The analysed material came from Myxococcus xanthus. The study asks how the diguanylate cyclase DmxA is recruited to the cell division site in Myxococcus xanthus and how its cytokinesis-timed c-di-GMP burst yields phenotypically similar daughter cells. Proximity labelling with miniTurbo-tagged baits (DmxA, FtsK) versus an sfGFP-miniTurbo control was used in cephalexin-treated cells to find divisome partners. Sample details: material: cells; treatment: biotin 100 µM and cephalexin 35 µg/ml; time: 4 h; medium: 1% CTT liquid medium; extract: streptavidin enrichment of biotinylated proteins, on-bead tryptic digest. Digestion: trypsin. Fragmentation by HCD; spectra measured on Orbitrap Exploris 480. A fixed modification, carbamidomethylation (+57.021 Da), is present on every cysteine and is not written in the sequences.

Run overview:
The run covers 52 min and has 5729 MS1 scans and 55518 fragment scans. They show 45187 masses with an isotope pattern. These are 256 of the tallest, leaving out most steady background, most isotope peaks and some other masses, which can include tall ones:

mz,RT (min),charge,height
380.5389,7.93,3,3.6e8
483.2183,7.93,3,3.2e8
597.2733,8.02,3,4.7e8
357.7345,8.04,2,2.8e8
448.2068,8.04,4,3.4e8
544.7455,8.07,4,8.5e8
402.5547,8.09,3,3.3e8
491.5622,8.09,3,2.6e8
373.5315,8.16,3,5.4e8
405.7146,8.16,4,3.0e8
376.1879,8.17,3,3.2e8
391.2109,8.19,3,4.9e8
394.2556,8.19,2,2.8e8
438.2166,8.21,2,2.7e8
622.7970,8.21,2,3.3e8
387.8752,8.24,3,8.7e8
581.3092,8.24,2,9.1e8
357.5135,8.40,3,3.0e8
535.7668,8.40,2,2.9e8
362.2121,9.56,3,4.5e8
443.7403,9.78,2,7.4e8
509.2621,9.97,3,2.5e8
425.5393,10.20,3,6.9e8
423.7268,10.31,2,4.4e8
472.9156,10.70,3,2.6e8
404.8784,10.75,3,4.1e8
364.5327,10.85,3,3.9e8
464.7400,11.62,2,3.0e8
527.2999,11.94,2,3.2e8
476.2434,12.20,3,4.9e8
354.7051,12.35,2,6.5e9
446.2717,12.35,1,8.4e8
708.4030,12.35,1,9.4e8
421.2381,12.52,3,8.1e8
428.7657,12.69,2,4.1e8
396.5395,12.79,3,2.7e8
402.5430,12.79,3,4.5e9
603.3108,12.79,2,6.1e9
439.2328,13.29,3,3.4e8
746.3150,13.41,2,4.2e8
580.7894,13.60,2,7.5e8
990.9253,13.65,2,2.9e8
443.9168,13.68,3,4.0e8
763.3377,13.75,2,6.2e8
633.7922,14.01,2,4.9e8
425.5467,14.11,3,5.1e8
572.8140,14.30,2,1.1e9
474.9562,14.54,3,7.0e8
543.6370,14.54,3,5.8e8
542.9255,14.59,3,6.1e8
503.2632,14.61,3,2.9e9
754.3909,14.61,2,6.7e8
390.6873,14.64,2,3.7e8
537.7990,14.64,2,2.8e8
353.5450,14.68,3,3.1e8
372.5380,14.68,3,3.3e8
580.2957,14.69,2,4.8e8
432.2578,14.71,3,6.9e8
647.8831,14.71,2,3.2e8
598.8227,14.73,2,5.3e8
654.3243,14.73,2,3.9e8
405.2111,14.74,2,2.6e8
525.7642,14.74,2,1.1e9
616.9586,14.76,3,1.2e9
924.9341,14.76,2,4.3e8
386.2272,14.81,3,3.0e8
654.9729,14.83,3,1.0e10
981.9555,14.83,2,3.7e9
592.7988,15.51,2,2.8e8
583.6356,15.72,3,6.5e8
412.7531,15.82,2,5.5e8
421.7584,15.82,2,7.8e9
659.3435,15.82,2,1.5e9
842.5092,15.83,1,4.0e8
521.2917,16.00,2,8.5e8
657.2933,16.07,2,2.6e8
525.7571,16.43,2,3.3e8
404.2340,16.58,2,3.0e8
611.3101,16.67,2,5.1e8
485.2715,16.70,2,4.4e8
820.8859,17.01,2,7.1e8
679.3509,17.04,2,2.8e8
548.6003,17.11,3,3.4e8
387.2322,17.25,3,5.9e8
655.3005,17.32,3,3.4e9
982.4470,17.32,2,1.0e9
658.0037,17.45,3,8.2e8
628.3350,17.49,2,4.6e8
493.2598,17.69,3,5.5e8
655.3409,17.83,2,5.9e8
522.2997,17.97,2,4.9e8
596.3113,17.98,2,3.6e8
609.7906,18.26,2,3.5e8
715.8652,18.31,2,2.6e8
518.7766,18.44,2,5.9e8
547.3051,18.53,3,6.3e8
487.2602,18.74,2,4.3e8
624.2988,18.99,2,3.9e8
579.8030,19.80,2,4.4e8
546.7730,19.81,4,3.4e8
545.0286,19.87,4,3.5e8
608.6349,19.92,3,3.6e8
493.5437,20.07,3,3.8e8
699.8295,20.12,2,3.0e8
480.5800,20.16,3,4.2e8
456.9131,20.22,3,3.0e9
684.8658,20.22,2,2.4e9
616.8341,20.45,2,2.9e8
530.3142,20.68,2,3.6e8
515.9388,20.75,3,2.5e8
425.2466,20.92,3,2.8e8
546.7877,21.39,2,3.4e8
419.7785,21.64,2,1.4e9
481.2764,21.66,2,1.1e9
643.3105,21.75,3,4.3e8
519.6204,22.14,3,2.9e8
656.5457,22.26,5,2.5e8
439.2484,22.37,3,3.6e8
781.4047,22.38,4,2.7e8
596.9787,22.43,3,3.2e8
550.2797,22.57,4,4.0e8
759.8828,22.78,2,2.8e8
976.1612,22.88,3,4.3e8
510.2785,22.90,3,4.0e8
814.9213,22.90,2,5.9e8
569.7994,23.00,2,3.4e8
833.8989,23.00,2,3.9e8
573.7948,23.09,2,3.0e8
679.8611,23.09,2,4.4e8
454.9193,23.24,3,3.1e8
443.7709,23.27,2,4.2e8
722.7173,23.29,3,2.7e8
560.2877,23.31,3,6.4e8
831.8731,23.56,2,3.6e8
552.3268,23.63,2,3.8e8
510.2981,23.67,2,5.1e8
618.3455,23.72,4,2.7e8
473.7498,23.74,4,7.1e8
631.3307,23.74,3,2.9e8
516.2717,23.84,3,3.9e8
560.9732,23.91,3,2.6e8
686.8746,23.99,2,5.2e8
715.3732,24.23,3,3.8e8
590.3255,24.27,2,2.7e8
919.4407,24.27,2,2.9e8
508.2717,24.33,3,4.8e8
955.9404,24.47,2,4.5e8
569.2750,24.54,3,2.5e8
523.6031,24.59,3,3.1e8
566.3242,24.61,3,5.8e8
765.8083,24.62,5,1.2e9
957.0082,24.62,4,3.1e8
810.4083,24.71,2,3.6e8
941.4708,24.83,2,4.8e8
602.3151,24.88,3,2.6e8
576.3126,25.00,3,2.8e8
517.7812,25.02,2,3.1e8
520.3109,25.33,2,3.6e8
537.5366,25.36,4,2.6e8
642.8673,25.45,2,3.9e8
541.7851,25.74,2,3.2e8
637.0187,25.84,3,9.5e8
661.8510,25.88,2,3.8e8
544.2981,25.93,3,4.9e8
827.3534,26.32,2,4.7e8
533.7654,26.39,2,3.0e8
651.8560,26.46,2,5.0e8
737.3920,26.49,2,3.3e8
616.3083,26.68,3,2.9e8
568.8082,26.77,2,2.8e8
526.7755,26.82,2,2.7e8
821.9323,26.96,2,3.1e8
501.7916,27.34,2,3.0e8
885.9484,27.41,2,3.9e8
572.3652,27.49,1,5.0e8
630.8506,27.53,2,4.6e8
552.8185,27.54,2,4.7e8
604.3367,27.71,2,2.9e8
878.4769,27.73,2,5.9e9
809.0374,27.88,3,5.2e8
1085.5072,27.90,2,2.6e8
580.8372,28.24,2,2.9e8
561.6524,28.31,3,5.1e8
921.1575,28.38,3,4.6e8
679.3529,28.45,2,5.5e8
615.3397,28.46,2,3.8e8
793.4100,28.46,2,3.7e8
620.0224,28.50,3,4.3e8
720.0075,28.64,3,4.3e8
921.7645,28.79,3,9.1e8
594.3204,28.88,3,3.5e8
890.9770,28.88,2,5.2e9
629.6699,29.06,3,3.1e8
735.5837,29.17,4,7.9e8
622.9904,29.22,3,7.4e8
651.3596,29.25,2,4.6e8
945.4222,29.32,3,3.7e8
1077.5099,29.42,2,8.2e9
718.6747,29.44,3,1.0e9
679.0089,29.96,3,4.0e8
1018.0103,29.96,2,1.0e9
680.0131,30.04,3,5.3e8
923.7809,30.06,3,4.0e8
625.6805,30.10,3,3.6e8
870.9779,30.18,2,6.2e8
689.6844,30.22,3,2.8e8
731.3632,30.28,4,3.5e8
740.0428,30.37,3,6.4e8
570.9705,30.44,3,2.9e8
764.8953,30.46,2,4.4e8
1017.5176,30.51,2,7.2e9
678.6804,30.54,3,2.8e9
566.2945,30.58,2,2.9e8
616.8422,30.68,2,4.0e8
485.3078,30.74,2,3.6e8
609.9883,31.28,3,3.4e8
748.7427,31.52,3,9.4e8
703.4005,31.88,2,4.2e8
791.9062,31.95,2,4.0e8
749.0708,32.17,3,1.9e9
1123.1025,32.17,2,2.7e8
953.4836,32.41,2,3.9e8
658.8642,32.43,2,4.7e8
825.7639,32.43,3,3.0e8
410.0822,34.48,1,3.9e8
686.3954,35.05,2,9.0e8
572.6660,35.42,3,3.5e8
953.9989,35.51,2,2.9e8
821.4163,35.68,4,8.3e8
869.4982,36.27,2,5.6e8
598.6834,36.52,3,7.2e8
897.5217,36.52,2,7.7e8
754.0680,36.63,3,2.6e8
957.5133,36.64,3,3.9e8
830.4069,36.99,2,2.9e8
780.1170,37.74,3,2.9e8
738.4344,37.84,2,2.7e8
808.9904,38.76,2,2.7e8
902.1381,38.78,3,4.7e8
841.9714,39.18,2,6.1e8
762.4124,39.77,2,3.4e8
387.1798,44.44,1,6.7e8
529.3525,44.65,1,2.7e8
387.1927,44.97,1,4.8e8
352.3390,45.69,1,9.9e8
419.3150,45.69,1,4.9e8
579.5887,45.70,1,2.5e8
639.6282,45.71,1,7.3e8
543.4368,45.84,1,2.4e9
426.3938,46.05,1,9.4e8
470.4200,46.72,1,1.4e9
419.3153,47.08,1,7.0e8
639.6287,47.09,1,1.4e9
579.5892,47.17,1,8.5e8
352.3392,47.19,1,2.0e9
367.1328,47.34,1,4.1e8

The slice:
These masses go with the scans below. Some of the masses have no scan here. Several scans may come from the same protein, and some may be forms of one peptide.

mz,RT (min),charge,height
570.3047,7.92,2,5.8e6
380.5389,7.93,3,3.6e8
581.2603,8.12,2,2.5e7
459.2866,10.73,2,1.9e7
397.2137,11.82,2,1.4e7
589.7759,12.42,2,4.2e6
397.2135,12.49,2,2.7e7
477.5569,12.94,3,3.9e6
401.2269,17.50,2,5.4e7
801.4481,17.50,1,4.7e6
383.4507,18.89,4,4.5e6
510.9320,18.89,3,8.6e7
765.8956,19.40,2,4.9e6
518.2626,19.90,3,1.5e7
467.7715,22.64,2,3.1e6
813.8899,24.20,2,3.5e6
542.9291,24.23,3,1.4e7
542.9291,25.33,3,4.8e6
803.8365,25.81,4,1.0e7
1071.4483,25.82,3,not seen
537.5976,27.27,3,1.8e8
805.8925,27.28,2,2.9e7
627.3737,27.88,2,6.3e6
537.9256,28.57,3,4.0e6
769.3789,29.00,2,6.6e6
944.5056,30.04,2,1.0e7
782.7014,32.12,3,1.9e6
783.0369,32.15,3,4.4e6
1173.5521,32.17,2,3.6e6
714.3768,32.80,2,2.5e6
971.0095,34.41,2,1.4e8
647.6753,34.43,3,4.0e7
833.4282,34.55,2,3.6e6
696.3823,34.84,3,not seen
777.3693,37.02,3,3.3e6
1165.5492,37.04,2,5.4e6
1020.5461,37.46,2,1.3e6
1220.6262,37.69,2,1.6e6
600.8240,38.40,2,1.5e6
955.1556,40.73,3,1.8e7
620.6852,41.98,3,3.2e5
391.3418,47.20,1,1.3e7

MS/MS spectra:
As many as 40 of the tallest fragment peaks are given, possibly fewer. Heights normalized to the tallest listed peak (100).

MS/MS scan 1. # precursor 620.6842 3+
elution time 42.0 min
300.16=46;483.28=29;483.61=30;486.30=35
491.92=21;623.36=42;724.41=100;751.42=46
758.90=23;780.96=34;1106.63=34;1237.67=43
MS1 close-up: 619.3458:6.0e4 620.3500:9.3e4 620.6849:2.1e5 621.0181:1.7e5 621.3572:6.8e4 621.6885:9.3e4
Identified fragments: 486.30 y4; 623.36 y5; 751.42 y6; 1106.63 y9; 724.41 y12^2; 300.16 b3
Ranking:
1. GLELPIMELLQHPTIR - highly likely, 90%

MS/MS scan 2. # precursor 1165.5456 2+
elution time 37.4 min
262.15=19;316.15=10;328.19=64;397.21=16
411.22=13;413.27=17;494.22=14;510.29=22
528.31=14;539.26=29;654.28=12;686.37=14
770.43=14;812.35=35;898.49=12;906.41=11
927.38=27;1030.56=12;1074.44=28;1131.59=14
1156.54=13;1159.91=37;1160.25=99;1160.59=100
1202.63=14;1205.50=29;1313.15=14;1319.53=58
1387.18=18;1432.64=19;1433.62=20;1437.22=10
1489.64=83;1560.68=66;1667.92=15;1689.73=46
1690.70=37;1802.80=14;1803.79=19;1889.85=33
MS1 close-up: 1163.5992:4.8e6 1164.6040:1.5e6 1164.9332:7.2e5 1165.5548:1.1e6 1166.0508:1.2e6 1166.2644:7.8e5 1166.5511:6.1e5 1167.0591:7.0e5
Identified fragments: 262.15 y2; 539.26 y4; 654.28 y5; 812.35 y7; 927.38 y8; 1074.44 y9; 1205.50 y10; 1319.53 y11; 1432.64 y12; 1489.64 y13; 1560.68 y14; 1689.73 y15; 1802.80 y16; 1889.85 y17; 328.19 b3; 528.31 b5; 770.43 b7; 898.49 b9; 510.29 b5-18; 1156.54 precursor-18^2; 316.15 internal DIS; 1803.79 y16 isotope
Ranking:
1. LVDISLEAGLNMFDSADNYSR - highly likely, 90%

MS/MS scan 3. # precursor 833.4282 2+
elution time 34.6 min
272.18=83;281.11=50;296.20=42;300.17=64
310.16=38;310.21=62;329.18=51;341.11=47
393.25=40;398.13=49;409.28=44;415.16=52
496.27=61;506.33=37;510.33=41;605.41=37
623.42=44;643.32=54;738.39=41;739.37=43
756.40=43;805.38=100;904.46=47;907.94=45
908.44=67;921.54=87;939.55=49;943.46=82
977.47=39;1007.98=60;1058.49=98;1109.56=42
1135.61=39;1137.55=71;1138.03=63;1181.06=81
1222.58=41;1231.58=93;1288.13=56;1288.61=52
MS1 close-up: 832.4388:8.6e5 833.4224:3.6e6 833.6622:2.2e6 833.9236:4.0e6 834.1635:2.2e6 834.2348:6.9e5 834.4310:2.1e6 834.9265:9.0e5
Identified fragments: 281.11 y2; 296.20 b3; 409.28 b4; 510.33 b5; 623.42 b6; 939.55 b10; 605.41 b6-18; 921.54 b10-18
Ranking:
1. VPVLTLGTGTFGGQGDF - highly likely, 90%

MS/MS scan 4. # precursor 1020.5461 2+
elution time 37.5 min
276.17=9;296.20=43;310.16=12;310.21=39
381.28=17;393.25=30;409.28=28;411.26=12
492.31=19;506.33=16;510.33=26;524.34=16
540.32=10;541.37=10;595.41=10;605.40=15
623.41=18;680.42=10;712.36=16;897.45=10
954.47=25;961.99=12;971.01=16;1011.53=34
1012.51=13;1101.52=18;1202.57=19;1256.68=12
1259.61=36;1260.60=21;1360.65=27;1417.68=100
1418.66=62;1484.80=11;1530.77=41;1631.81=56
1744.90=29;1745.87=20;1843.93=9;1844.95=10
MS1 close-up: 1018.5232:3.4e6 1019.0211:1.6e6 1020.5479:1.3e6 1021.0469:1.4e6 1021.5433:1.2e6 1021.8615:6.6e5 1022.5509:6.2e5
Relative to scan 3, this peptide measures about 374.24 Da heavier. Shared peaks include scan 3's b3, b4, b5 and b6.
Identified fragments: 393.25 y3; 540.32 y4; 712.36 y6; 897.45 y8; 954.47 y9; 1101.52 y10; 1202.57 y11; 1259.61 y12; 1360.65 y13; 1417.68 y14; 1530.77 y15; 1631.81 y16; 1744.90 y17; 1843.93 y18; 971.01 y19^2; 296.20 b3; 409.28 b4; 510.33 b5; 623.41 b6; 680.42 b7; 961.99 b19^2; 492.31 b5-18; 605.40 b6-18; 381.28 a4; 1011.53 precursor-18^2; 276.17 internal FK; 310.21 internal PVL; 411.26 internal PVLT; 524.34 internal PVLTL
Ranking:
1. VPVLTLGTGTFGGQGDFFKV - almost certain, 99%

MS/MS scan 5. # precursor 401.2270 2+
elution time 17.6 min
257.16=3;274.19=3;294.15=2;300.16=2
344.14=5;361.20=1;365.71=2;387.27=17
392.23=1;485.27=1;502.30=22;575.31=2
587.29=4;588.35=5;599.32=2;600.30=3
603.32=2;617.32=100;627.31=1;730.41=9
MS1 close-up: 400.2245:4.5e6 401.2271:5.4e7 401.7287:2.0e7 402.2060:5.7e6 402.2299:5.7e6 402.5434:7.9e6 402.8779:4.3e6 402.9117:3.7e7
Identified fragments: 274.19 y2; 387.27 y3; 502.30 y4; 617.32 y5; 730.41 y6; 365.71 y6^2; 300.16 b3; 257.16 y2-17; 485.27 y4-17; 599.32 y5-18; 600.30 y5-17; 344.14 internal LDD
Ranking:
1. ALDDLVR - almost certain, 99%

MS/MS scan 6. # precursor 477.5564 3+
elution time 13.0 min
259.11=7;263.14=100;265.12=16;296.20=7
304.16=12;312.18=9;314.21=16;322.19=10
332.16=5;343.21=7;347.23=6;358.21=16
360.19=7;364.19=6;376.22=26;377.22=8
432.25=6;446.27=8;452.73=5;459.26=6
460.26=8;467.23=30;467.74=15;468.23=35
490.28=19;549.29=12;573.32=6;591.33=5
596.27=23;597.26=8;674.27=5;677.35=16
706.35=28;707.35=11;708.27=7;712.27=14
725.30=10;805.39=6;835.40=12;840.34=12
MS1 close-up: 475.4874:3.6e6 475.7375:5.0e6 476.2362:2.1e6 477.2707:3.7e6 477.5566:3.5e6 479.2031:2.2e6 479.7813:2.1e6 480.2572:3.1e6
Identified fragments: 304.16 y2; 467.23 y3; 596.27 y4; 725.30 y5; 840.34 y6; 343.21 b3; 490.28 b4; 591.33 b5; 706.35 b6; 835.40 b7; 573.32 b5-18
Ranking:
1. SRVFTDEEYER - almost certain, 99%

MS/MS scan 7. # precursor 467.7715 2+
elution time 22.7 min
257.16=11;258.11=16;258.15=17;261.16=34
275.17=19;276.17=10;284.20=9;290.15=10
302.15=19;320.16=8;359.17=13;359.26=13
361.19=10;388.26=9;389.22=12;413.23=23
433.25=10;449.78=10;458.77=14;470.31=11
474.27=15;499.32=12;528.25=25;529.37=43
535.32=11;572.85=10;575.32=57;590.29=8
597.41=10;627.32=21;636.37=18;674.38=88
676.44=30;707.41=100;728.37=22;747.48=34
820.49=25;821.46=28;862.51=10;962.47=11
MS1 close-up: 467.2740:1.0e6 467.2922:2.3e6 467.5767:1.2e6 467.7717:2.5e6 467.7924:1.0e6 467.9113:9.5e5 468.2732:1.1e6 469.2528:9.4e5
Identified fragments: 361.19 y3; 474.27 y4; 575.32 y5; 674.38 y6; 821.46 y7; 261.16 b2; 458.77 precursor-18^2
Ranking:
1. LFVTLGER - almost certain, 99%
Apparently also in the isolation window: PLLDSFTVDHTR, charge 3, m/z 467.58; its peaks: 276.17 y2; 413.23 y3; 528.25 y4; 627.32 y5; 728.37 y6; 962.47 y8

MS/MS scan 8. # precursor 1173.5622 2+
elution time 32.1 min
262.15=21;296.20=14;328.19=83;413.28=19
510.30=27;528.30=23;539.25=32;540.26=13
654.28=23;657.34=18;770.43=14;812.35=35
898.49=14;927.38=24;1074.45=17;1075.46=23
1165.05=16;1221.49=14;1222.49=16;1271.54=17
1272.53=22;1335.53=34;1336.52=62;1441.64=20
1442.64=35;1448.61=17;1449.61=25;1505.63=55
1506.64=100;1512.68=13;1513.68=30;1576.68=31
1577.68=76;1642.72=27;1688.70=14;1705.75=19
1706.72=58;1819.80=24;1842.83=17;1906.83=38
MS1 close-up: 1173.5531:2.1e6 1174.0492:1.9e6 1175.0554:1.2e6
Relative to scan 2, the neutral mass is about 16.03 Da heavier. Recurring here: scan 2's b7, b9, y2, y4, y5, y7, y8 and y9. Moved by the same mass: scan 2's y14 to 1576.68.
Identified fragments: 262.15 y2; 539.25 y4; 654.28 y5; 812.35 y7; 927.38 y8; 1074.45 y9; 1221.49 y10; 1335.53 y11; 1448.61 y12; 1505.63 y13; 1576.68 y14; 328.19 b3; 528.30 b5; 770.43 b7; 898.49 b9; 1271.54 y11-64; 1441.64 y13-64; 1512.68 y14-64; 1688.70 y15-17; 510.30 b5-18; 1165.05 precursor-17^2; 1222.49 y10 isotope; 1272.53 y11-64 isotope; 1449.61 y12 isotope; 1506.64 y13 isotope
Ranking:
1. LVDISLEAGLNM[Oxidation]FDSADNYSR - highly likely, 90%

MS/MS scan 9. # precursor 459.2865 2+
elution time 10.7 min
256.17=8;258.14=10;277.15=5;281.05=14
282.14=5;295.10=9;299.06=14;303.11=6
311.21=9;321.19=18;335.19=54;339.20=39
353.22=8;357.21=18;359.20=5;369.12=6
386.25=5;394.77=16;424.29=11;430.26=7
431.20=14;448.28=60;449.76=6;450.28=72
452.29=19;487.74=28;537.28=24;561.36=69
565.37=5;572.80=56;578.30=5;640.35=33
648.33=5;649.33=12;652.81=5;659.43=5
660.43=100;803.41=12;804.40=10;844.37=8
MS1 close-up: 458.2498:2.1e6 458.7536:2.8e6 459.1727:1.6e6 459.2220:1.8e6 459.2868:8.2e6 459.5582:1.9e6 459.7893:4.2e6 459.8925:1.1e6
Identified fragments: 335.19 y3; 448.28 y4; 561.36 y5; 660.43 y6; 394.77 y7^2; 258.14 b2; 357.21 b3; 430.26 y4-18; 386.25 y7-17^2; 339.20 b3-18; 452.29 b4-18; 565.37 b5-18; 450.28 precursor-18^2
Ranking:
1. EKVILSTK - almost certain, 99%

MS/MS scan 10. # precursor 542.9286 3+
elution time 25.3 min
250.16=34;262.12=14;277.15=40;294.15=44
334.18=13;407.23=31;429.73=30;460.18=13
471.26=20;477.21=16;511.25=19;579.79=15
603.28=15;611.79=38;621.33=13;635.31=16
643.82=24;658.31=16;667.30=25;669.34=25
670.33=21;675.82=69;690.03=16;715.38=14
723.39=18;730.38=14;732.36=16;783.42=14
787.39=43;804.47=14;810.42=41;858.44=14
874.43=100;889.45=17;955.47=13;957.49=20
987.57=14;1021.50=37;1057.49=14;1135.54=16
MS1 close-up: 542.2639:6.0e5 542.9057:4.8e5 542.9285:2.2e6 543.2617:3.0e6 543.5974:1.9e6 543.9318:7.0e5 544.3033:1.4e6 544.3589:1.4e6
Identified fragments: 294.15 y2; 407.23 y3; 730.38 y5; 787.39 y6; 874.43 y7; 1021.50 y8; 511.25 y8^2; 1135.54 y9; 611.79 y10^2; 675.82 y12^2; 732.36 y13^2; 277.15 b2; 334.18 b3; 723.39 y6-64; 810.42 y7-64; 957.49 y8-64; 579.79 y10-64^2; 603.28 y10-17^2; 643.82 y12-64^2; 667.30 y12-17^2; 658.31 b12-18^2; 262.12 internal NF
Ranking:
1. YIGASNFSGWHLM[Oxidation]K - almost certain, 99%

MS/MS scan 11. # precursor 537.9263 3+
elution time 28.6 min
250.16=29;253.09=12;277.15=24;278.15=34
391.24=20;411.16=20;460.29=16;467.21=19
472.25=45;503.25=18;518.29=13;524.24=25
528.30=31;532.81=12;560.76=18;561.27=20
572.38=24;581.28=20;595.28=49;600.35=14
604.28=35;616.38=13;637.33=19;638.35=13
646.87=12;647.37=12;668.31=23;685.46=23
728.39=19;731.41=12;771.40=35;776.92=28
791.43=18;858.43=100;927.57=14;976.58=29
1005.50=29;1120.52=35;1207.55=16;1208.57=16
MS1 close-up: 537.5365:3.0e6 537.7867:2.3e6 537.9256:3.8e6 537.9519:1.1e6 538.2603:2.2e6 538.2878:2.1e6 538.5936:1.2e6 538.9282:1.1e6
Relative to scan 10, this peptide measures about 15.01 Da lighter. Recurring here: that scan's b2. Shifted by that mass, divided by the ion's charge: scan 10's y9 to 1120.52, y10^2 to 604.28, y12^2 to 668.31.
Identified fragments: 278.15 y2; 391.24 y3; 528.30 y4; 771.40 y6; 858.43 y7; 1005.50 y8; 503.25 y8^2; 1120.52 y9; 560.76 y9^2; 1207.55 y10; 604.28 y10^2; 668.31 y12^2; 277.15 b2; 595.28 y10-18^2; 561.27 y9^2 isotope
Ranking:
1. YIGASN[Deamidated]FSGWHLMK - almost certain, 99%

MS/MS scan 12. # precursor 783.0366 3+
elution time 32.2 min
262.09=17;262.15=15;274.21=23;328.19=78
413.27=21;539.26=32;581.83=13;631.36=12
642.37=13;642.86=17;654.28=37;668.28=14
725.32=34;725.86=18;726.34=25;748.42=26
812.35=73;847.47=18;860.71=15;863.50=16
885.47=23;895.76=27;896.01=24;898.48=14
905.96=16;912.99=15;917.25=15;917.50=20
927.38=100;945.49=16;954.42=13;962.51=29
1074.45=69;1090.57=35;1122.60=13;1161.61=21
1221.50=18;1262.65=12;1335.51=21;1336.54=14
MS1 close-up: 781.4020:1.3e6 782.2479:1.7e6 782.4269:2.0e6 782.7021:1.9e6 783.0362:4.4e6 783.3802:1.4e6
Identified fragments: 262.15 y2; 539.26 y4; 654.28 y5; 725.32 y6; 812.35 y7; 927.38 y8; 1074.45 y9; 1221.50 y10; 1335.51 y11; 328.19 b3; 898.48 b9; 262.09 internal NM[Oxidation]
Ranking:
1. LVDISLEAGLNM[Oxidation]FDSADNYSR isolated at M+1 - almost certain, 99%

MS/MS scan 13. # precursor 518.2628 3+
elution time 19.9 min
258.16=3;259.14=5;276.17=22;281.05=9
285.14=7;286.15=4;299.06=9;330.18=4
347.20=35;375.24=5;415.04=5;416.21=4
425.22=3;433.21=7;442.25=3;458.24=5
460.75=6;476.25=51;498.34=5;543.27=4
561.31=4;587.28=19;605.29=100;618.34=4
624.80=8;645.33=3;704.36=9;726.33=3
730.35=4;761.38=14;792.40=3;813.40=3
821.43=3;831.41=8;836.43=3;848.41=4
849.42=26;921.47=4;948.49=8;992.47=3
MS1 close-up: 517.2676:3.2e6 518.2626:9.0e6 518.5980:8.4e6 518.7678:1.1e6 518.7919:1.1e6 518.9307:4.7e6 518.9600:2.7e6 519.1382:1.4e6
Identified fragments: 347.20 y3; 476.25 y4; 605.29 y5; 704.36 y6; 761.38 y7; 848.41 y8; 992.47 y10; 276.17 b2; 375.24 b3; 561.31 b4; 618.34 b5; 792.40 b7; 849.42 b8; 425.22 b8^2; 948.49 b9; 330.18 y3-17; 458.24 y4-18; 587.28 y5-18; 258.16 b2-18; 259.14 b2-17; 831.41 b8-18; 416.21 b8-18^2; 821.43 a8; 286.15 internal VW
Ranking:
1. FKVWGSSGVEEATR - almost certain, 99%

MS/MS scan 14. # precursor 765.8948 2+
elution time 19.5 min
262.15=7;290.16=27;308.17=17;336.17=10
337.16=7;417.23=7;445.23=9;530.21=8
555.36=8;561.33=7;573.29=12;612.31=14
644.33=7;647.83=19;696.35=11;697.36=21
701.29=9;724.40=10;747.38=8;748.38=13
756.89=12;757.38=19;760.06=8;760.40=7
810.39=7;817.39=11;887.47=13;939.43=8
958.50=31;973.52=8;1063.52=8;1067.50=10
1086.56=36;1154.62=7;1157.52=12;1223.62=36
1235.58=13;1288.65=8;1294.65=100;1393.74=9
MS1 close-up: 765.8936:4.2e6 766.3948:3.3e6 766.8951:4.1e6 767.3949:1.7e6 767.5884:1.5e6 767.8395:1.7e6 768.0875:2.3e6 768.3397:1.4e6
Identified fragments: 262.15 y2; 561.33 y5; 724.40 y6; 887.47 y7; 958.50 y8; 1086.56 y9; 1223.62 y10; 612.31 y10^2; 1294.65 y11; 647.83 y11^2; 1393.74 y12; 697.36 y12^2; 308.17 b3; 445.23 b4; 573.29 b5; 644.33 b6; 290.16 b3-18; 417.23 a4; 756.89 precursor-18^2; 757.38 precursor-17^2; 337.16 internal AHQ
Ranking:
1. HVAHQAYYSLVSR - almost certain, 99%

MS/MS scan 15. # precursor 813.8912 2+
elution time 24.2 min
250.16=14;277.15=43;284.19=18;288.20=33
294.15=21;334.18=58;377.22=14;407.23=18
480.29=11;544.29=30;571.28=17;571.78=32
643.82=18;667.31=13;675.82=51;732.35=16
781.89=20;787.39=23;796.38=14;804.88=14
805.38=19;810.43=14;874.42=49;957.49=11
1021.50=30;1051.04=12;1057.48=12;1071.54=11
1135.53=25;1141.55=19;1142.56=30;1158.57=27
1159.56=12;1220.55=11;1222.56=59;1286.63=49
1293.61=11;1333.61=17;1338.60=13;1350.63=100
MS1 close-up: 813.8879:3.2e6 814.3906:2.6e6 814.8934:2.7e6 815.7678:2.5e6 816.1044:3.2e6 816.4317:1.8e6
The same neutral mass as scan 10, in a different charge state. The peaks in common include scan 10's y2, y3, y6, y7, y8, y9, y12^2 and y13^2.
Identified fragments: 294.15 y2; 407.23 y3; 544.29 y4; 787.39 y6; 874.42 y7; 1021.50 y8; 1135.53 y9; 1222.56 y10; 1293.61 y11; 1350.63 y12; 675.82 y12^2; 732.35 y13^2; 277.15 b2; 334.18 b3; 1220.55 b11; 1333.61 b12; 667.31 b12^2; 480.29 y4-64; 810.43 y7-64; 957.49 y8-64; 1071.54 y9-64; 1158.57 y10-64; 1286.63 y12-64; 643.82 y12-64^2; 781.89 precursor-64^2; 804.88 precursor-18^2; 805.38 precursor-17^2
Ranking:
1. YIGASNFSGWHLM[Oxidation]K - almost certain, 99%

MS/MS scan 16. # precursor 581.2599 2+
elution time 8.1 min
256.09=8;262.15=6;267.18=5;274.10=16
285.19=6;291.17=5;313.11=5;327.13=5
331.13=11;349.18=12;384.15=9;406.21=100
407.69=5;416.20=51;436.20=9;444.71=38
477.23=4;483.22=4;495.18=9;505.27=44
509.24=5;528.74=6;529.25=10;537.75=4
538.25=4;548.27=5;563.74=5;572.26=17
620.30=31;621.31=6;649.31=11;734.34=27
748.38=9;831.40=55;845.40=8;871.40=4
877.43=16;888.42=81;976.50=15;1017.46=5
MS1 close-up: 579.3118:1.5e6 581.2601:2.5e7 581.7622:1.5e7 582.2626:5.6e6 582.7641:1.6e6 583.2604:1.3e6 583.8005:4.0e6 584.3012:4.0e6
Identified fragments: 262.15 y2; 349.18 y3; 406.21 y4; 505.27 y5; 620.30 y6; 734.34 y7; 831.40 y8; 416.20 y8^2; 888.42 y9; 444.71 y9^2; 1017.46 y10; 509.24 y10^2; 537.75 y11^2; 274.10 b3; 331.13 b4; 407.69 y8-17^2; 871.40 y9-17; 436.20 y9-17^2; 528.74 y11-18^2; 256.09 b3-18; 313.11 b4-18; 572.26 precursor-18^2; 327.13 internal PND; 384.15 internal GPND; 483.22 internal PNDVG; 538.25 y11^2 isotope
Ranking:
1. SGEGPNDVGSSR - almost certain, 99%
Apparently also in the isolation window: GKVEVTAADGSK, charge 2, m/z 581.31; its peaks: 285.19 b3; 291.17 y3; 477.23 y5; 548.27 y6; 649.31 y7; 748.38 y8; 877.43 y9; 976.50 y10

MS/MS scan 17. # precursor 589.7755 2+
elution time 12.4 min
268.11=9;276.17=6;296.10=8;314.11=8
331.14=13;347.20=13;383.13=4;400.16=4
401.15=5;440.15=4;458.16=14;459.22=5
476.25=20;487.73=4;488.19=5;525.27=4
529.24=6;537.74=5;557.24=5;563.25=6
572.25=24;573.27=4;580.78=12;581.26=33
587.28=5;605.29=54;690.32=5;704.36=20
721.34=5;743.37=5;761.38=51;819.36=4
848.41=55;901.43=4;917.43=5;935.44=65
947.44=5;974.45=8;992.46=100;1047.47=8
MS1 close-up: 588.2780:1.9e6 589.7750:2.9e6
Against scan 13, this peptide measures about 374.23 Da lighter. Recurring here: that scan's y3, y4, y5, y6, y7, y8 and y10.
Identified fragments: 276.17 y2; 347.20 y3; 476.25 y4; 605.29 y5; 704.36 y6; 761.38 y7; 848.41 y8; 935.44 y9; 992.46 y10; 331.14 b3; 459.22 y4-17; 587.28 y5-18; 743.37 y7-18; 917.43 y9-18; 974.45 y10-18; 487.73 y10-18^2; 400.16 b4-18; 580.78 precursor-18^2; 581.26 precursor-17^2
Ranking:
1. WGSSGVEEATR - almost certain, 99%

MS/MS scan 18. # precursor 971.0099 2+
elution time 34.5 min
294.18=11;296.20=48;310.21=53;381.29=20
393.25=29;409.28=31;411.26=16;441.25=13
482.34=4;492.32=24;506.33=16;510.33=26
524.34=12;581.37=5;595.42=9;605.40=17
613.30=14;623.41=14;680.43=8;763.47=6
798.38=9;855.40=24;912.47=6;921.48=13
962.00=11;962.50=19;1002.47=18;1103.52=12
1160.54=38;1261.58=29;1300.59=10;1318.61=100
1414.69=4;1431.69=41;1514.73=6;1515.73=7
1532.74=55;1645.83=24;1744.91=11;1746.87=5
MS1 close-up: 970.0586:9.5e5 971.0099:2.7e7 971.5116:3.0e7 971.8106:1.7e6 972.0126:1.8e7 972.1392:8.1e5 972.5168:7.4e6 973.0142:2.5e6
Relative to scan 4, the neutral mass is about 99.07 Da lighter. The peaks in common include scan 4's b3, b4, b5, b6 and b7. Shifted by that mass: that scan's y3 to 294.18 (y2 here), y4 to 441.25 (y3 here), y6 to 613.30 (y5 here), y8 to 798.38 (y7 here), y9 to 855.40 (y8 here).
Identified fragments: 294.18 y2; 441.25 y3; 613.30 y5; 798.38 y7; 855.40 y8; 1002.47 y9; 1103.52 y10; 1160.54 y11; 1261.58 y12; 1318.61 y13; 1431.69 y14; 1532.74 y15; 1645.83 y16; 1744.91 y17; 921.48 y18^2; 296.20 b3; 409.28 b4; 510.33 b5; 623.41 b6; 680.43 b7; 1300.59 y13-18; 1514.73 y15-18; 912.47 y18-18^2; 492.32 b5-18; 605.40 b6-18; 763.47 b8-18; 381.29 a4; 482.34 a5; 595.42 a6; 962.00 precursor-18^2; 962.50 precursor-17^2; 310.21 internal PVL; 411.26 internal PVLT; 524.34 internal PVLTL; 581.37 internal PVLTLG; 1515.73 y15-18 isotope
Ranking:
1. VPVLTLGTGTFGGQGDFFK - almost certain, 99%

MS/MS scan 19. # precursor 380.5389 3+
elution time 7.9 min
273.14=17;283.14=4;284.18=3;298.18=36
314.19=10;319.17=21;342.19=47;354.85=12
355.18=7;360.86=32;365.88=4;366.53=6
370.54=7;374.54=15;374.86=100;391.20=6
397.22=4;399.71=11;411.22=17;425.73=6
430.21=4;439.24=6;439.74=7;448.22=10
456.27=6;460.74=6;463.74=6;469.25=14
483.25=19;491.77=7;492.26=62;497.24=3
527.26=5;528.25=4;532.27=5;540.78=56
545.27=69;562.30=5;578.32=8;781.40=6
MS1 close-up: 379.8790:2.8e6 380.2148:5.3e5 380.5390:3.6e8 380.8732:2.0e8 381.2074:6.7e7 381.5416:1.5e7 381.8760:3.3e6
Identified fragments: 319.17 y3; 448.22 y4; 545.27 y5; 273.14 y5^2; 399.71 y7^2; 463.74 y8^2; 492.26 y9^2; 342.19 b3; 439.24 b4; 298.18 b5^2; 411.22 b7^2; 439.74 b8^2; 483.25 b9^2; 430.21 y4-18; 527.26 y5-18; 528.25 y5-17; 781.40 y7-17; 391.20 y7-17^2; 578.32 b5-17; 314.19 a3; 374.54 precursor-18^3; 374.86 precursor-17^3; 283.14 internal GQP
Ranking:
1. RGQPRPEGSR - almost certain, 99%

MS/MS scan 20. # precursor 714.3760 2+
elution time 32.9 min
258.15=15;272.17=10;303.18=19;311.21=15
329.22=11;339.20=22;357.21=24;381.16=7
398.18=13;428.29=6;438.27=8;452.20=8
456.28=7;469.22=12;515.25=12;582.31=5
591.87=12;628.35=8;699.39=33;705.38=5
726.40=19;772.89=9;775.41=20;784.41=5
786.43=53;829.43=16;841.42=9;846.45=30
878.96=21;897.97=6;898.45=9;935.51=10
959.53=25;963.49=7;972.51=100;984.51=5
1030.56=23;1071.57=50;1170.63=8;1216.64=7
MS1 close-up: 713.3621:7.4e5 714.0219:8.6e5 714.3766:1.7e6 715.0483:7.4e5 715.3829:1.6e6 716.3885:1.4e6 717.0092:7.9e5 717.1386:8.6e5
Identified fragments: 303.18 y2; 515.25 y4; 628.35 y5; 775.41 y6; 846.45 y7; 959.53 y8; 1030.56 y9; 1216.64 y10; 398.18 b3; 469.22 b4; 582.31 b5; 829.43 y7-17; 381.16 b3-17; 452.20 b4-17; 705.38 precursor-18^2
Ranking:
1. NPWAIAFLPDQR - almost certain, 99%
Apparently also in the isolation window: VGTVVWSPLGWAR, charge 2, m/z 714.39; its peaks: 357.21 b4; 456.28 b5; 699.39 y6; 786.43 y7; 972.51 y8; 1071.57 y9; 1170.63 y10

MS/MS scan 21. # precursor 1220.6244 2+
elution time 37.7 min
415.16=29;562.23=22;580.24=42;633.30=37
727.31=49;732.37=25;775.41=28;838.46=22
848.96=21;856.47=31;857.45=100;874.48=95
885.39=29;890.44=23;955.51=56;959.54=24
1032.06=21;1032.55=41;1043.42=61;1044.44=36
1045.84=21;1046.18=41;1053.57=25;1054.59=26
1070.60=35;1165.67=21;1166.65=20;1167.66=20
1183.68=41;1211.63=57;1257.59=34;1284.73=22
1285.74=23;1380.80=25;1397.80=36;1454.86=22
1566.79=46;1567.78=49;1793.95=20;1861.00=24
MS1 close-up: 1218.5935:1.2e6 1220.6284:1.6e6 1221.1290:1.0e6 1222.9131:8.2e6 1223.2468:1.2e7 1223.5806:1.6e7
Compared with scan 3, the neutral mass is about 774.39 Da heavier. Shifted by that mass: scan 3's b3 to 1070.60 (b11 here), b4 to 1183.68 (b12 here), b5 to 1284.73 (b13 here), b6 to 1397.80 (b14 here).
Identified fragments: 580.24 y6; 727.31 y7; 885.39 y9; 1257.59 y13; 1566.79 y16; 1793.95 y18; 775.41 b8; 874.48 b9; 1070.60 b11; 1183.68 b12; 1284.73 b13; 1397.80 b14; 1454.86 b15; 1861.00 b19; 959.54 b20^2; 562.23 y6-18; 856.47 b9-18; 857.45 b9-17; 1053.57 b11-17; 1165.67 b12-18; 1166.65 b12-17; 1380.80 b14-17; 848.96 b18-17^2; 1211.63 precursor-18^2; 1167.66 b12-17 isotope; 1285.74 b13 isotope; 1567.78 y16 isotope
Ranking:
1. QLGGSGFKVPVLTLGTGTFGGQGDF - almost certain, 99%

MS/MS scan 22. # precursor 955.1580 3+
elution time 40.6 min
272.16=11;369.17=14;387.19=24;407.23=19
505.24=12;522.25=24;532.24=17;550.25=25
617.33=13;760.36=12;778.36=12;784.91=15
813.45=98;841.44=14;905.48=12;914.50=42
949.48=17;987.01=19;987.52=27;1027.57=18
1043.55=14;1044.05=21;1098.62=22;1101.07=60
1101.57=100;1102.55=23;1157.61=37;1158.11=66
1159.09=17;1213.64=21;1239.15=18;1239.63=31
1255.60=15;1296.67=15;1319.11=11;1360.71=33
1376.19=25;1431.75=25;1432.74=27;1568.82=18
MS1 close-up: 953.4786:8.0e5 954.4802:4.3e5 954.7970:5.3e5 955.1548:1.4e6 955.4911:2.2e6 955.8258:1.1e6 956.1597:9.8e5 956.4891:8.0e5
Identified fragments: 617.33 y5; 813.45 y7; 407.23 y7^2; 914.50 y8; 1027.57 y9; 1098.62 y10; 1213.64 y11; 1360.71 y12; 1431.75 y13; 1568.82 y14; 784.91 y14^2; 841.44 y15^2; 905.48 y16^2; 987.01 y17^2; 1043.55 y18^2; 1101.07 y19^2; 1157.61 y20^2; 1239.15 y21^2; 1296.67 y22^2; 272.16 b3; 387.19 b4; 550.25 b5; 778.36 b7; 369.17 b4-18; 532.24 b5-18; 760.36 b7-18; 522.25 a5; 949.48 precursor-17^3; 987.52 y17^2 isotope; 1044.05 y18^2 isotope; 1101.57 y19^2 isotope; 1158.11 y20^2 isotope; 1432.74 y13 isotope
Ranking:
1. LGTDYIDLYQLHAFDALTPVEEALR - almost certain, 99%

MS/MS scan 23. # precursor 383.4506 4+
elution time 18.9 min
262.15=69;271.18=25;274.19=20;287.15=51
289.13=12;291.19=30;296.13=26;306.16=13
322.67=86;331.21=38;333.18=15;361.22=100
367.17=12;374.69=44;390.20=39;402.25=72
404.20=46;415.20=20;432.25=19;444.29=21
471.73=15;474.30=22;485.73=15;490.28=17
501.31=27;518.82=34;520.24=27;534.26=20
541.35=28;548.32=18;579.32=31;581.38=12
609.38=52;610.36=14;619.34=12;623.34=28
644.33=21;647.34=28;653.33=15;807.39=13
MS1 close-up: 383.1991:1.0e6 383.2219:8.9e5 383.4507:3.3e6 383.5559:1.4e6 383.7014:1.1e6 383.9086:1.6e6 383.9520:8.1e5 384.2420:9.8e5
Identified fragments: 262.15 y2; 361.22 y3; 474.30 y4; 287.15 b5^2; 644.33 b6; 322.67 b6^2; 807.39 b7; 404.20 b7^2; 485.73 b8^2; 520.24 b9-18^2
Ranking:
1. HVAHQAYYSLVSR - almost certain, 99%

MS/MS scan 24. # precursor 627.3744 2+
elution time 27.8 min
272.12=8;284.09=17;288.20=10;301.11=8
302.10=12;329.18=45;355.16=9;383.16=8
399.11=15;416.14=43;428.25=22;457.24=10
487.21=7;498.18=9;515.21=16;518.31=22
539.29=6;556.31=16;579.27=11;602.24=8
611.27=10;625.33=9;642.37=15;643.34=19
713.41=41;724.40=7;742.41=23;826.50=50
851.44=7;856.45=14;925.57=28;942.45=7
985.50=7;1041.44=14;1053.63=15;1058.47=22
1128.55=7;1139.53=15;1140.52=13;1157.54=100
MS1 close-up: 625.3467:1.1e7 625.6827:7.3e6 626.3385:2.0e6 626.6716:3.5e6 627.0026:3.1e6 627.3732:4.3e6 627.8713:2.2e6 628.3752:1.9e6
Identified fragments: 288.20 y2; 642.37 y3; 713.41 y4; 826.50 y5; 925.57 y6; 1053.63 y7; 329.18 b3; 428.25 b4
Ranking:
1. SIQVIAK[Biotin]LR - highly likely, 90%

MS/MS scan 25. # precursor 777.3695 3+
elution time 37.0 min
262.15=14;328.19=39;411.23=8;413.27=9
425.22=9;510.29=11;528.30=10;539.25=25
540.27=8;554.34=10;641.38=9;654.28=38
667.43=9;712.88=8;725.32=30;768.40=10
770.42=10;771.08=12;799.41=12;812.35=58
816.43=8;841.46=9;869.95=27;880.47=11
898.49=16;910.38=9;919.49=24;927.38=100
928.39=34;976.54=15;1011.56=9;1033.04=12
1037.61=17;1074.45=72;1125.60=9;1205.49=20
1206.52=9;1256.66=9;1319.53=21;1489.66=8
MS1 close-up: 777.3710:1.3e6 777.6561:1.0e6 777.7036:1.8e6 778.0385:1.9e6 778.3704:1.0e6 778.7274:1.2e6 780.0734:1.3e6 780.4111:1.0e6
The same neutral mass as scan 2, in a different charge state and at about the same time. Recurring here: that scan's y4, y5, y7, y8, y9, y10, y11 and y13.
Identified fragments: 262.15 y2; 425.22 y3; 539.25 y4; 654.28 y5; 725.32 y6; 812.35 y7; 927.38 y8; 1074.45 y9; 1205.49 y10; 1319.53 y11; 1489.66 y13; 328.19 b3; 528.30 b5; 641.38 b6; 770.42 b7; 841.46 b8; 898.49 b9; 1011.56 b10; 1125.60 b11; 1256.66 b12; 510.29 b5-18; 880.47 b9-18
Ranking:
1. LVDISLEAGLNMFDSADNYSR - almost certain, 99%

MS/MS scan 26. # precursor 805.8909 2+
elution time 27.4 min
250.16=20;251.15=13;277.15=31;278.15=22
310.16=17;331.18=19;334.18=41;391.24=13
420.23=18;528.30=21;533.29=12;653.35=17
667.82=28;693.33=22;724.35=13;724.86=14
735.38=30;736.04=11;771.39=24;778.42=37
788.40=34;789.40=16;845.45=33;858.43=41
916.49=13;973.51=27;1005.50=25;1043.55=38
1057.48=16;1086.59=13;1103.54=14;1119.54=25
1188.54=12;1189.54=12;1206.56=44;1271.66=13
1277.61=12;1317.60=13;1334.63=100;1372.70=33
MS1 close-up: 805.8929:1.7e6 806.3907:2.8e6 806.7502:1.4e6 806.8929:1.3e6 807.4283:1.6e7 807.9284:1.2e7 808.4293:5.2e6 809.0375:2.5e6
Relative to scan 11, the neutral mass is about 0.99 Da lighter. Recurring here: that scan's b2, y2, y3, y4, y6, y7 and y8. Moved by the same mass, divided by the ion's charge: that scan's y9 to 1119.54, y10 to 1206.56, y12^2 to 667.82.
Identified fragments: 278.15 y2; 391.24 y3; 528.30 y4; 771.39 y6; 858.43 y7; 1005.50 y8; 1119.54 y9; 1206.56 y10; 1277.61 y11; 1334.63 y12; 667.82 y12^2; 724.35 y13^2; 277.15 b2; 334.18 b3; 1189.54 y10-17; 1317.60 y12-17; 251.15 internal HL; 724.86 y13^2 isotope
Ranking:
1. YIGASNFSGWHLMK - almost certain, 99%

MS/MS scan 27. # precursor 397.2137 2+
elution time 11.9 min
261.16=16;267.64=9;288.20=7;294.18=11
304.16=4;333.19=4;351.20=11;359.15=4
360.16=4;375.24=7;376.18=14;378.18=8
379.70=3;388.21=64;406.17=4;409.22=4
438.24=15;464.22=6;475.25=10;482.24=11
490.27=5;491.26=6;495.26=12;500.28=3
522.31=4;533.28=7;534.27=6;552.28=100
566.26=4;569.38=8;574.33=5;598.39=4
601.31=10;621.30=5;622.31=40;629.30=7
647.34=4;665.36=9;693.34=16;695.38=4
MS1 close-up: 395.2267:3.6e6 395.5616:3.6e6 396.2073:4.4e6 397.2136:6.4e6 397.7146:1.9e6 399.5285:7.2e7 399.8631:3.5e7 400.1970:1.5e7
Identified fragments: 294.18 y2; 351.20 y3; 438.24 y4; 495.26 y5; 552.28 y6; 665.36 y7; 333.19 y7^2; 534.27 y6-18; 267.64 y6-18^2; 482.24 b6-18; 629.30 b7-18; 388.21 precursor-18^2
Ranking:
1. QLGGSGFK - almost certain, 99%

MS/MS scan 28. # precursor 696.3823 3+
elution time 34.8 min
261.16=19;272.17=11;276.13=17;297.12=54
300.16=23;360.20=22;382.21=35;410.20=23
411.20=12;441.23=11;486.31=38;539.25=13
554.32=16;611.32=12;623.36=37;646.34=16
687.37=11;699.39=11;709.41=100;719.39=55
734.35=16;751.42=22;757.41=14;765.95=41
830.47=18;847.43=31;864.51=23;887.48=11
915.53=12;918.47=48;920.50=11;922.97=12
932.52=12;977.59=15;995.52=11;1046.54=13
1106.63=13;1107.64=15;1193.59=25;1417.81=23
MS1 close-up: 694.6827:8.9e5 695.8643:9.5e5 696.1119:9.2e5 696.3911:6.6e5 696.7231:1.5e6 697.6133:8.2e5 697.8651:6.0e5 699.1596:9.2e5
Identified fragments: 486.31 y4; 623.36 y5; 751.42 y6; 864.51 y7; 977.59 y8; 1106.63 y9; 1417.81 y12; 709.41 y12^2; 765.95 y13^2; 830.47 y14^2; 915.53 y16^2; 297.12 b3-18; 410.20 b4-18; 539.25 b5-18; 300.16 internal GLE; 441.23 internal ELPT; 554.32 internal PTLEL; 1107.64 y9 isotope
Ranking:
1. EQGLELPTLELLQHPTIR - highly likely, 90%

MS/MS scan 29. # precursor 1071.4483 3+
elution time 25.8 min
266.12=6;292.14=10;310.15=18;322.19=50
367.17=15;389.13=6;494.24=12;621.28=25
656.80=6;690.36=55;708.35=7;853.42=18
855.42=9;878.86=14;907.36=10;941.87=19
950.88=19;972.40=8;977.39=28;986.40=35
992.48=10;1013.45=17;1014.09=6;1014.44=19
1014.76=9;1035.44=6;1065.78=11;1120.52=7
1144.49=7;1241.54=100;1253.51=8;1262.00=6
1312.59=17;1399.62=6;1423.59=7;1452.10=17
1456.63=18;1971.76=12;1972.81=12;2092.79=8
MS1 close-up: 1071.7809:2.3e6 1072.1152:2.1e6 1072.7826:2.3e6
Identified fragments: 322.19 y2; 494.24 y4; 690.36 y6; 853.42 y7; 1013.45 y8; 1144.49 y9; 1241.54 y10; 621.28 y10^2; 1312.59 y11; 656.80 y11^2; 1399.62 y12; 1456.63 y13; 2092.79 y19; 1423.59 y25^2; 1452.10 y26^2; 1014.09 y27^3; 310.15 b3; 367.17 b4; 708.35 b7; 855.42 b8; 992.48 b9; 1120.52 b10; 878.86 b16^2; 907.36 b17^2; 950.88 b18^2; 986.40 b19^2; 1262.00 b23^2; 292.14 b3-18; 941.87 b18-18^2; 977.39 b19-18^2; 1065.78 precursor-17^3; 266.12 internal HQ; 389.13 internal PMC
Ranking:
1. ATHGPLMFHQSGGCCDGSAPMCYPVGDFR - almost certain, 99%

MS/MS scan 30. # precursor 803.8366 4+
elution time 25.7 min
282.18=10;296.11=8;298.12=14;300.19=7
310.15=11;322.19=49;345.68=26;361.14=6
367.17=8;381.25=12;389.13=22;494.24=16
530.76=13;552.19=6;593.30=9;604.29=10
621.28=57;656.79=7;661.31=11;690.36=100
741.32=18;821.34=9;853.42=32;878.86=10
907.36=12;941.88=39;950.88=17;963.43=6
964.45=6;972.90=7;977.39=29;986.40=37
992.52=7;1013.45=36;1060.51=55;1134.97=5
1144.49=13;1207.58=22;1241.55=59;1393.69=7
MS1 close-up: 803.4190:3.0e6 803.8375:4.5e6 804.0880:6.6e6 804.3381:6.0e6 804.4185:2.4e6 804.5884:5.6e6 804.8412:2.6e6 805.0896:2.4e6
Same neutral mass as scan 29, in a different charge state and at about the same time. The peaks in common include that scan's y4, y6, y7, y8, y9, y10, y10^2 and y11^2.
Identified fragments: 322.19 y2; 494.24 y4; 593.30 y5; 690.36 y6; 345.68 y6^2; 853.42 y7; 1013.45 y8; 1144.49 y9; 1241.55 y10; 621.28 y10^2; 656.79 y11^2; 310.15 b3; 367.17 b4; 1207.58 b11; 604.29 b11^2; 661.31 b13^2; 741.32 b14^2; 821.34 b15^2; 878.86 b16^2; 907.36 b17^2; 950.88 b18^2; 986.40 b19^2; 941.88 b18-18^2; 977.39 b19-18^2; 389.13 internal PMC; 552.19 internal PMCY
Ranking:
1. ATHGPLMFHQSGGCCDGSAPMCYPVGDFR - almost certain, 99%

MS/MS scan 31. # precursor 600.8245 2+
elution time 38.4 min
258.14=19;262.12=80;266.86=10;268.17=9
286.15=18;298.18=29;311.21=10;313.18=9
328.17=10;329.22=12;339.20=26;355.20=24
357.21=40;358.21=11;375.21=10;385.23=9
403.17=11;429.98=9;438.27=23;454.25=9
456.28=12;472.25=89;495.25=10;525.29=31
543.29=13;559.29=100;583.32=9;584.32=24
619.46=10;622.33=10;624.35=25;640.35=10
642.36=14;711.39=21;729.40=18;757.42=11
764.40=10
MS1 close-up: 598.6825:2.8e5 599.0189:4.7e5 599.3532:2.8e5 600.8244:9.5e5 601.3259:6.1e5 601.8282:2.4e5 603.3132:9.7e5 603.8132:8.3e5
Identified fragments: 262.12 y2; 375.21 y3; 472.25 y4; 559.29 y5; 258.14 b3; 357.21 b4; 456.28 b5; 642.36 b6; 729.40 b7; 339.20 b4-18; 438.27 b5-18; 624.35 b6-18; 711.39 b7-18; 329.22 a4; 268.17 internal PLG; 286.15 internal VW; 298.18 internal SPL; 355.20 internal SPLG; 385.23 internal VVW
Ranking:
1. VGTVVWSPLGW - almost certain, 99%

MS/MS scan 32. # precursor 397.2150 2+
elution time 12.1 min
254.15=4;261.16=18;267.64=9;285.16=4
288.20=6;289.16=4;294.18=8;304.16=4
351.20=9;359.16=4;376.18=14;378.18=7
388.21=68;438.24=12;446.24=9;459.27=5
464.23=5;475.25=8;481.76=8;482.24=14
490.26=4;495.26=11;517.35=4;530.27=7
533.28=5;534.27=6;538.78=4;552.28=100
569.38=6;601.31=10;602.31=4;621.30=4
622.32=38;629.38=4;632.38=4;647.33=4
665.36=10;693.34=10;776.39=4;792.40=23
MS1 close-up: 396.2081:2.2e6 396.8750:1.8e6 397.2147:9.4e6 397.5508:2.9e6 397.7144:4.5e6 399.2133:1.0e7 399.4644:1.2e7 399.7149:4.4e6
Same precursor as scan 27 and at about the same time. Recurring here: that scan's y2, y3, y4, y5, y6 and y7.
Identified fragments: 294.18 y2; 351.20 y3; 438.24 y4; 495.26 y5; 552.28 y6; 665.36 y7; 534.27 y6-18; 267.64 y6-18^2; 482.24 b6-18; 388.21 precursor-18^2
Ranking:
1. QLGGSGFK - almost certain, 99%

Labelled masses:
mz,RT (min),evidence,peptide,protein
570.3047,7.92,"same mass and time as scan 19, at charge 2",RGQPRPEGSR,"Oxidoreductase, aldo/keto reductase family (Q1CWR7)"
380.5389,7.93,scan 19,RGQPRPEGSR,"Oxidoreductase, aldo/keto reductase family (Q1CWR7)"
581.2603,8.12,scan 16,SGEGPNDVGSSR,"Oxidoreductase, aldo/keto reductase family (Q1CWR7)"
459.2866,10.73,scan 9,EKVILSTK,"Oxidoreductase, aldo/keto reductase family (Q1CWR7)"
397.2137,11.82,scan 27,QLGGSGFK,"Oxidoreductase, aldo/keto reductase family (Q1CWR7)"
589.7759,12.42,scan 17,WGSSGVEEATR,"Oxidoreductase, aldo/keto reductase family (Q1CWR7)"
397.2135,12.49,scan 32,QLGGSGFK,"Oxidoreductase, aldo/keto reductase family (Q1CWR7)"
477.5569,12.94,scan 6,SRVFTDEEYER,UDP-glucose 4-epimerase (Q1D2C9)
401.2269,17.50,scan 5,ALDDLVR,"Oxidoreductase, aldo/keto reductase family (Q1CWR7)"
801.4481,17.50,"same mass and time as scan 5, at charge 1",ALDDLVR,"Oxidoreductase, aldo/keto reductase family (Q1CWR7)"
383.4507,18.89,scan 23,HVAHQAYYSLVSR,"Oxidoreductase, aldo/keto reductase family (Q1CWR7)"
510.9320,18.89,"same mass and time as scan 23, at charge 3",HVAHQAYYSLVSR,"Oxidoreductase, aldo/keto reductase family (Q1CWR7)"
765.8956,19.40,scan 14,HVAHQAYYSLVSR,"Oxidoreductase, aldo/keto reductase family (Q1CWR7)"
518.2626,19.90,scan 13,FKVWGSSGVEEATR,"Oxidoreductase, aldo/keto reductase family (Q1CWR7)"
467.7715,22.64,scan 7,LFVTLGER,Lipoprotein (Q1DAB2)
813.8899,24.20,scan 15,YIGASNFSGWHLM[Oxidation]K,"Oxidoreductase, aldo/keto reductase family (Q1CWR7)"
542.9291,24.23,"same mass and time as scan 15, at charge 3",YIGASNFSGWHLM[Oxidation]K,"Oxidoreductase, aldo/keto reductase family (Q1CWR7)"
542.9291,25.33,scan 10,YIGASNFSGWHLM[Oxidation]K,"Oxidoreductase, aldo/keto reductase family (Q1CWR7)"
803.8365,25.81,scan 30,ATHGPLMFHQSGGCCDGSAPMCYPVGDFR,UDP-glucose 4-epimerase (Q1D2C9)
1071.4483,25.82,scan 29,ATHGPLMFHQSGGCCDGSAPMCYPVGDFR,UDP-glucose 4-epimerase (Q1D2C9)
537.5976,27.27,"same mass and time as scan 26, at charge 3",YIGASNFSGWHLMK,"Oxidoreductase, aldo/keto reductase family (Q1CWR7)"
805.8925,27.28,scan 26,YIGASNFSGWHLMK,"Oxidoreductase, aldo/keto reductase family (Q1CWR7)"
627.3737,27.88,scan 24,SIQVIAK[Biotin]LR,Non-ribosomal peptide synthetase (Q1D6B8)
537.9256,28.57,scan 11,YIGASN[Deamidated]FSGWHLMK,"Oxidoreductase, aldo/keto reductase family (Q1CWR7)"
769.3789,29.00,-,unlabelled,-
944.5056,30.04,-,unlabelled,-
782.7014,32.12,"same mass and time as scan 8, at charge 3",LVDISLEAGLNM[Oxidation]FDSADNYSR,"Oxidoreductase, aldo/keto reductase family (Q1CWR7)"
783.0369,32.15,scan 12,LVDISLEAGLNM[Oxidation]FDSADNYSR isolated at M+1,"Oxidoreductase, aldo/keto reductase family (Q1CWR7)"
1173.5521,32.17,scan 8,LVDISLEAGLNM[Oxidation]FDSADNYSR,"Oxidoreductase, aldo/keto reductase family (Q1CWR7)"
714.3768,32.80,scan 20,NPWAIAFLPDQR,Lipoprotein (Q1DAB2)
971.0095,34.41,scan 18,VPVLTLGTGTFGGQGDFFK,"Oxidoreductase, aldo/keto reductase family (Q1CWR7)"
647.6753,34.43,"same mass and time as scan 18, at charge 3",VPVLTLGTGTFGGQGDFFK,"Oxidoreductase, aldo/keto reductase family (Q1CWR7)"
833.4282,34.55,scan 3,VPVLTLGTGTFGGQGDF,"Oxidoreductase, aldo/keto reductase family (Q1CWR7)"
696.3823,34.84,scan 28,EQGLELPTLELLQHPTIR,Non-ribosomal peptide synthetase (Q1D6B8)
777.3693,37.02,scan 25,LVDISLEAGLNMFDSADNYSR,"Oxidoreductase, aldo/keto reductase family (Q1CWR7)"
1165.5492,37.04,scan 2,LVDISLEAGLNMFDSADNYSR,"Oxidoreductase, aldo/keto reductase family (Q1CWR7)"
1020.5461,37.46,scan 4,VPVLTLGTGTFGGQGDFFKV,"Oxidoreductase, aldo/keto reductase family (Q1CWR7)"
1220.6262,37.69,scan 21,QLGGSGFKVPVLTLGTGTFGGQGDF,"Oxidoreductase, aldo/keto reductase family (Q1CWR7)"
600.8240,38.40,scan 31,VGTVVWSPLGW,"Oxidoreductase, aldo/keto reductase family (Q1CWR7)"
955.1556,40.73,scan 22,LGTDYIDLYQLHAFDALTPVEEALR,"Oxidoreductase, aldo/keto reductase family (Q1CWR7)"
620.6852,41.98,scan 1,GLELPIMELLQHPTIR,Non-ribosomal peptide synthetase (Q1D6B8)
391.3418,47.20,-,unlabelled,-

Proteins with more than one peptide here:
- Scans 1, 24 and 28: 3 peptides of Non-ribosomal peptide synthetase (MXAN_3618, Q1D6B8). These scans cover residues 1062-1088 and 3199-3214 of its 4567 residues.
- Scans 2, 3, 4, 5, 8, 9, 10, 11, 12, 13, 14, 15, 16, 17, 18, 19, 21, 22, 23, 25, 26, 27, 31 and 32: 16 peptides of Oxidoreductase, aldo/keto reductase family (MXAN_7043, Q1CWR7). These scans cover residues 7-66, 82-89, 94-105, 119-150, 156-169, 182-194, 209-219 and 228-237 of its 348 residues.
- Scans 6, 29 and 30: 2 peptides of UDP-glucose 4-epimerase (MXAN_5039, Q1D2C9). These scans cover residues 37-65 and 122-132 of its 145 residues.
- Scans 7 and 20: 2 peptides of Lipoprotein (MXAN_2188, Q1DAB2). These scans cover residues 168-179 and 292-299 of its 502 residues.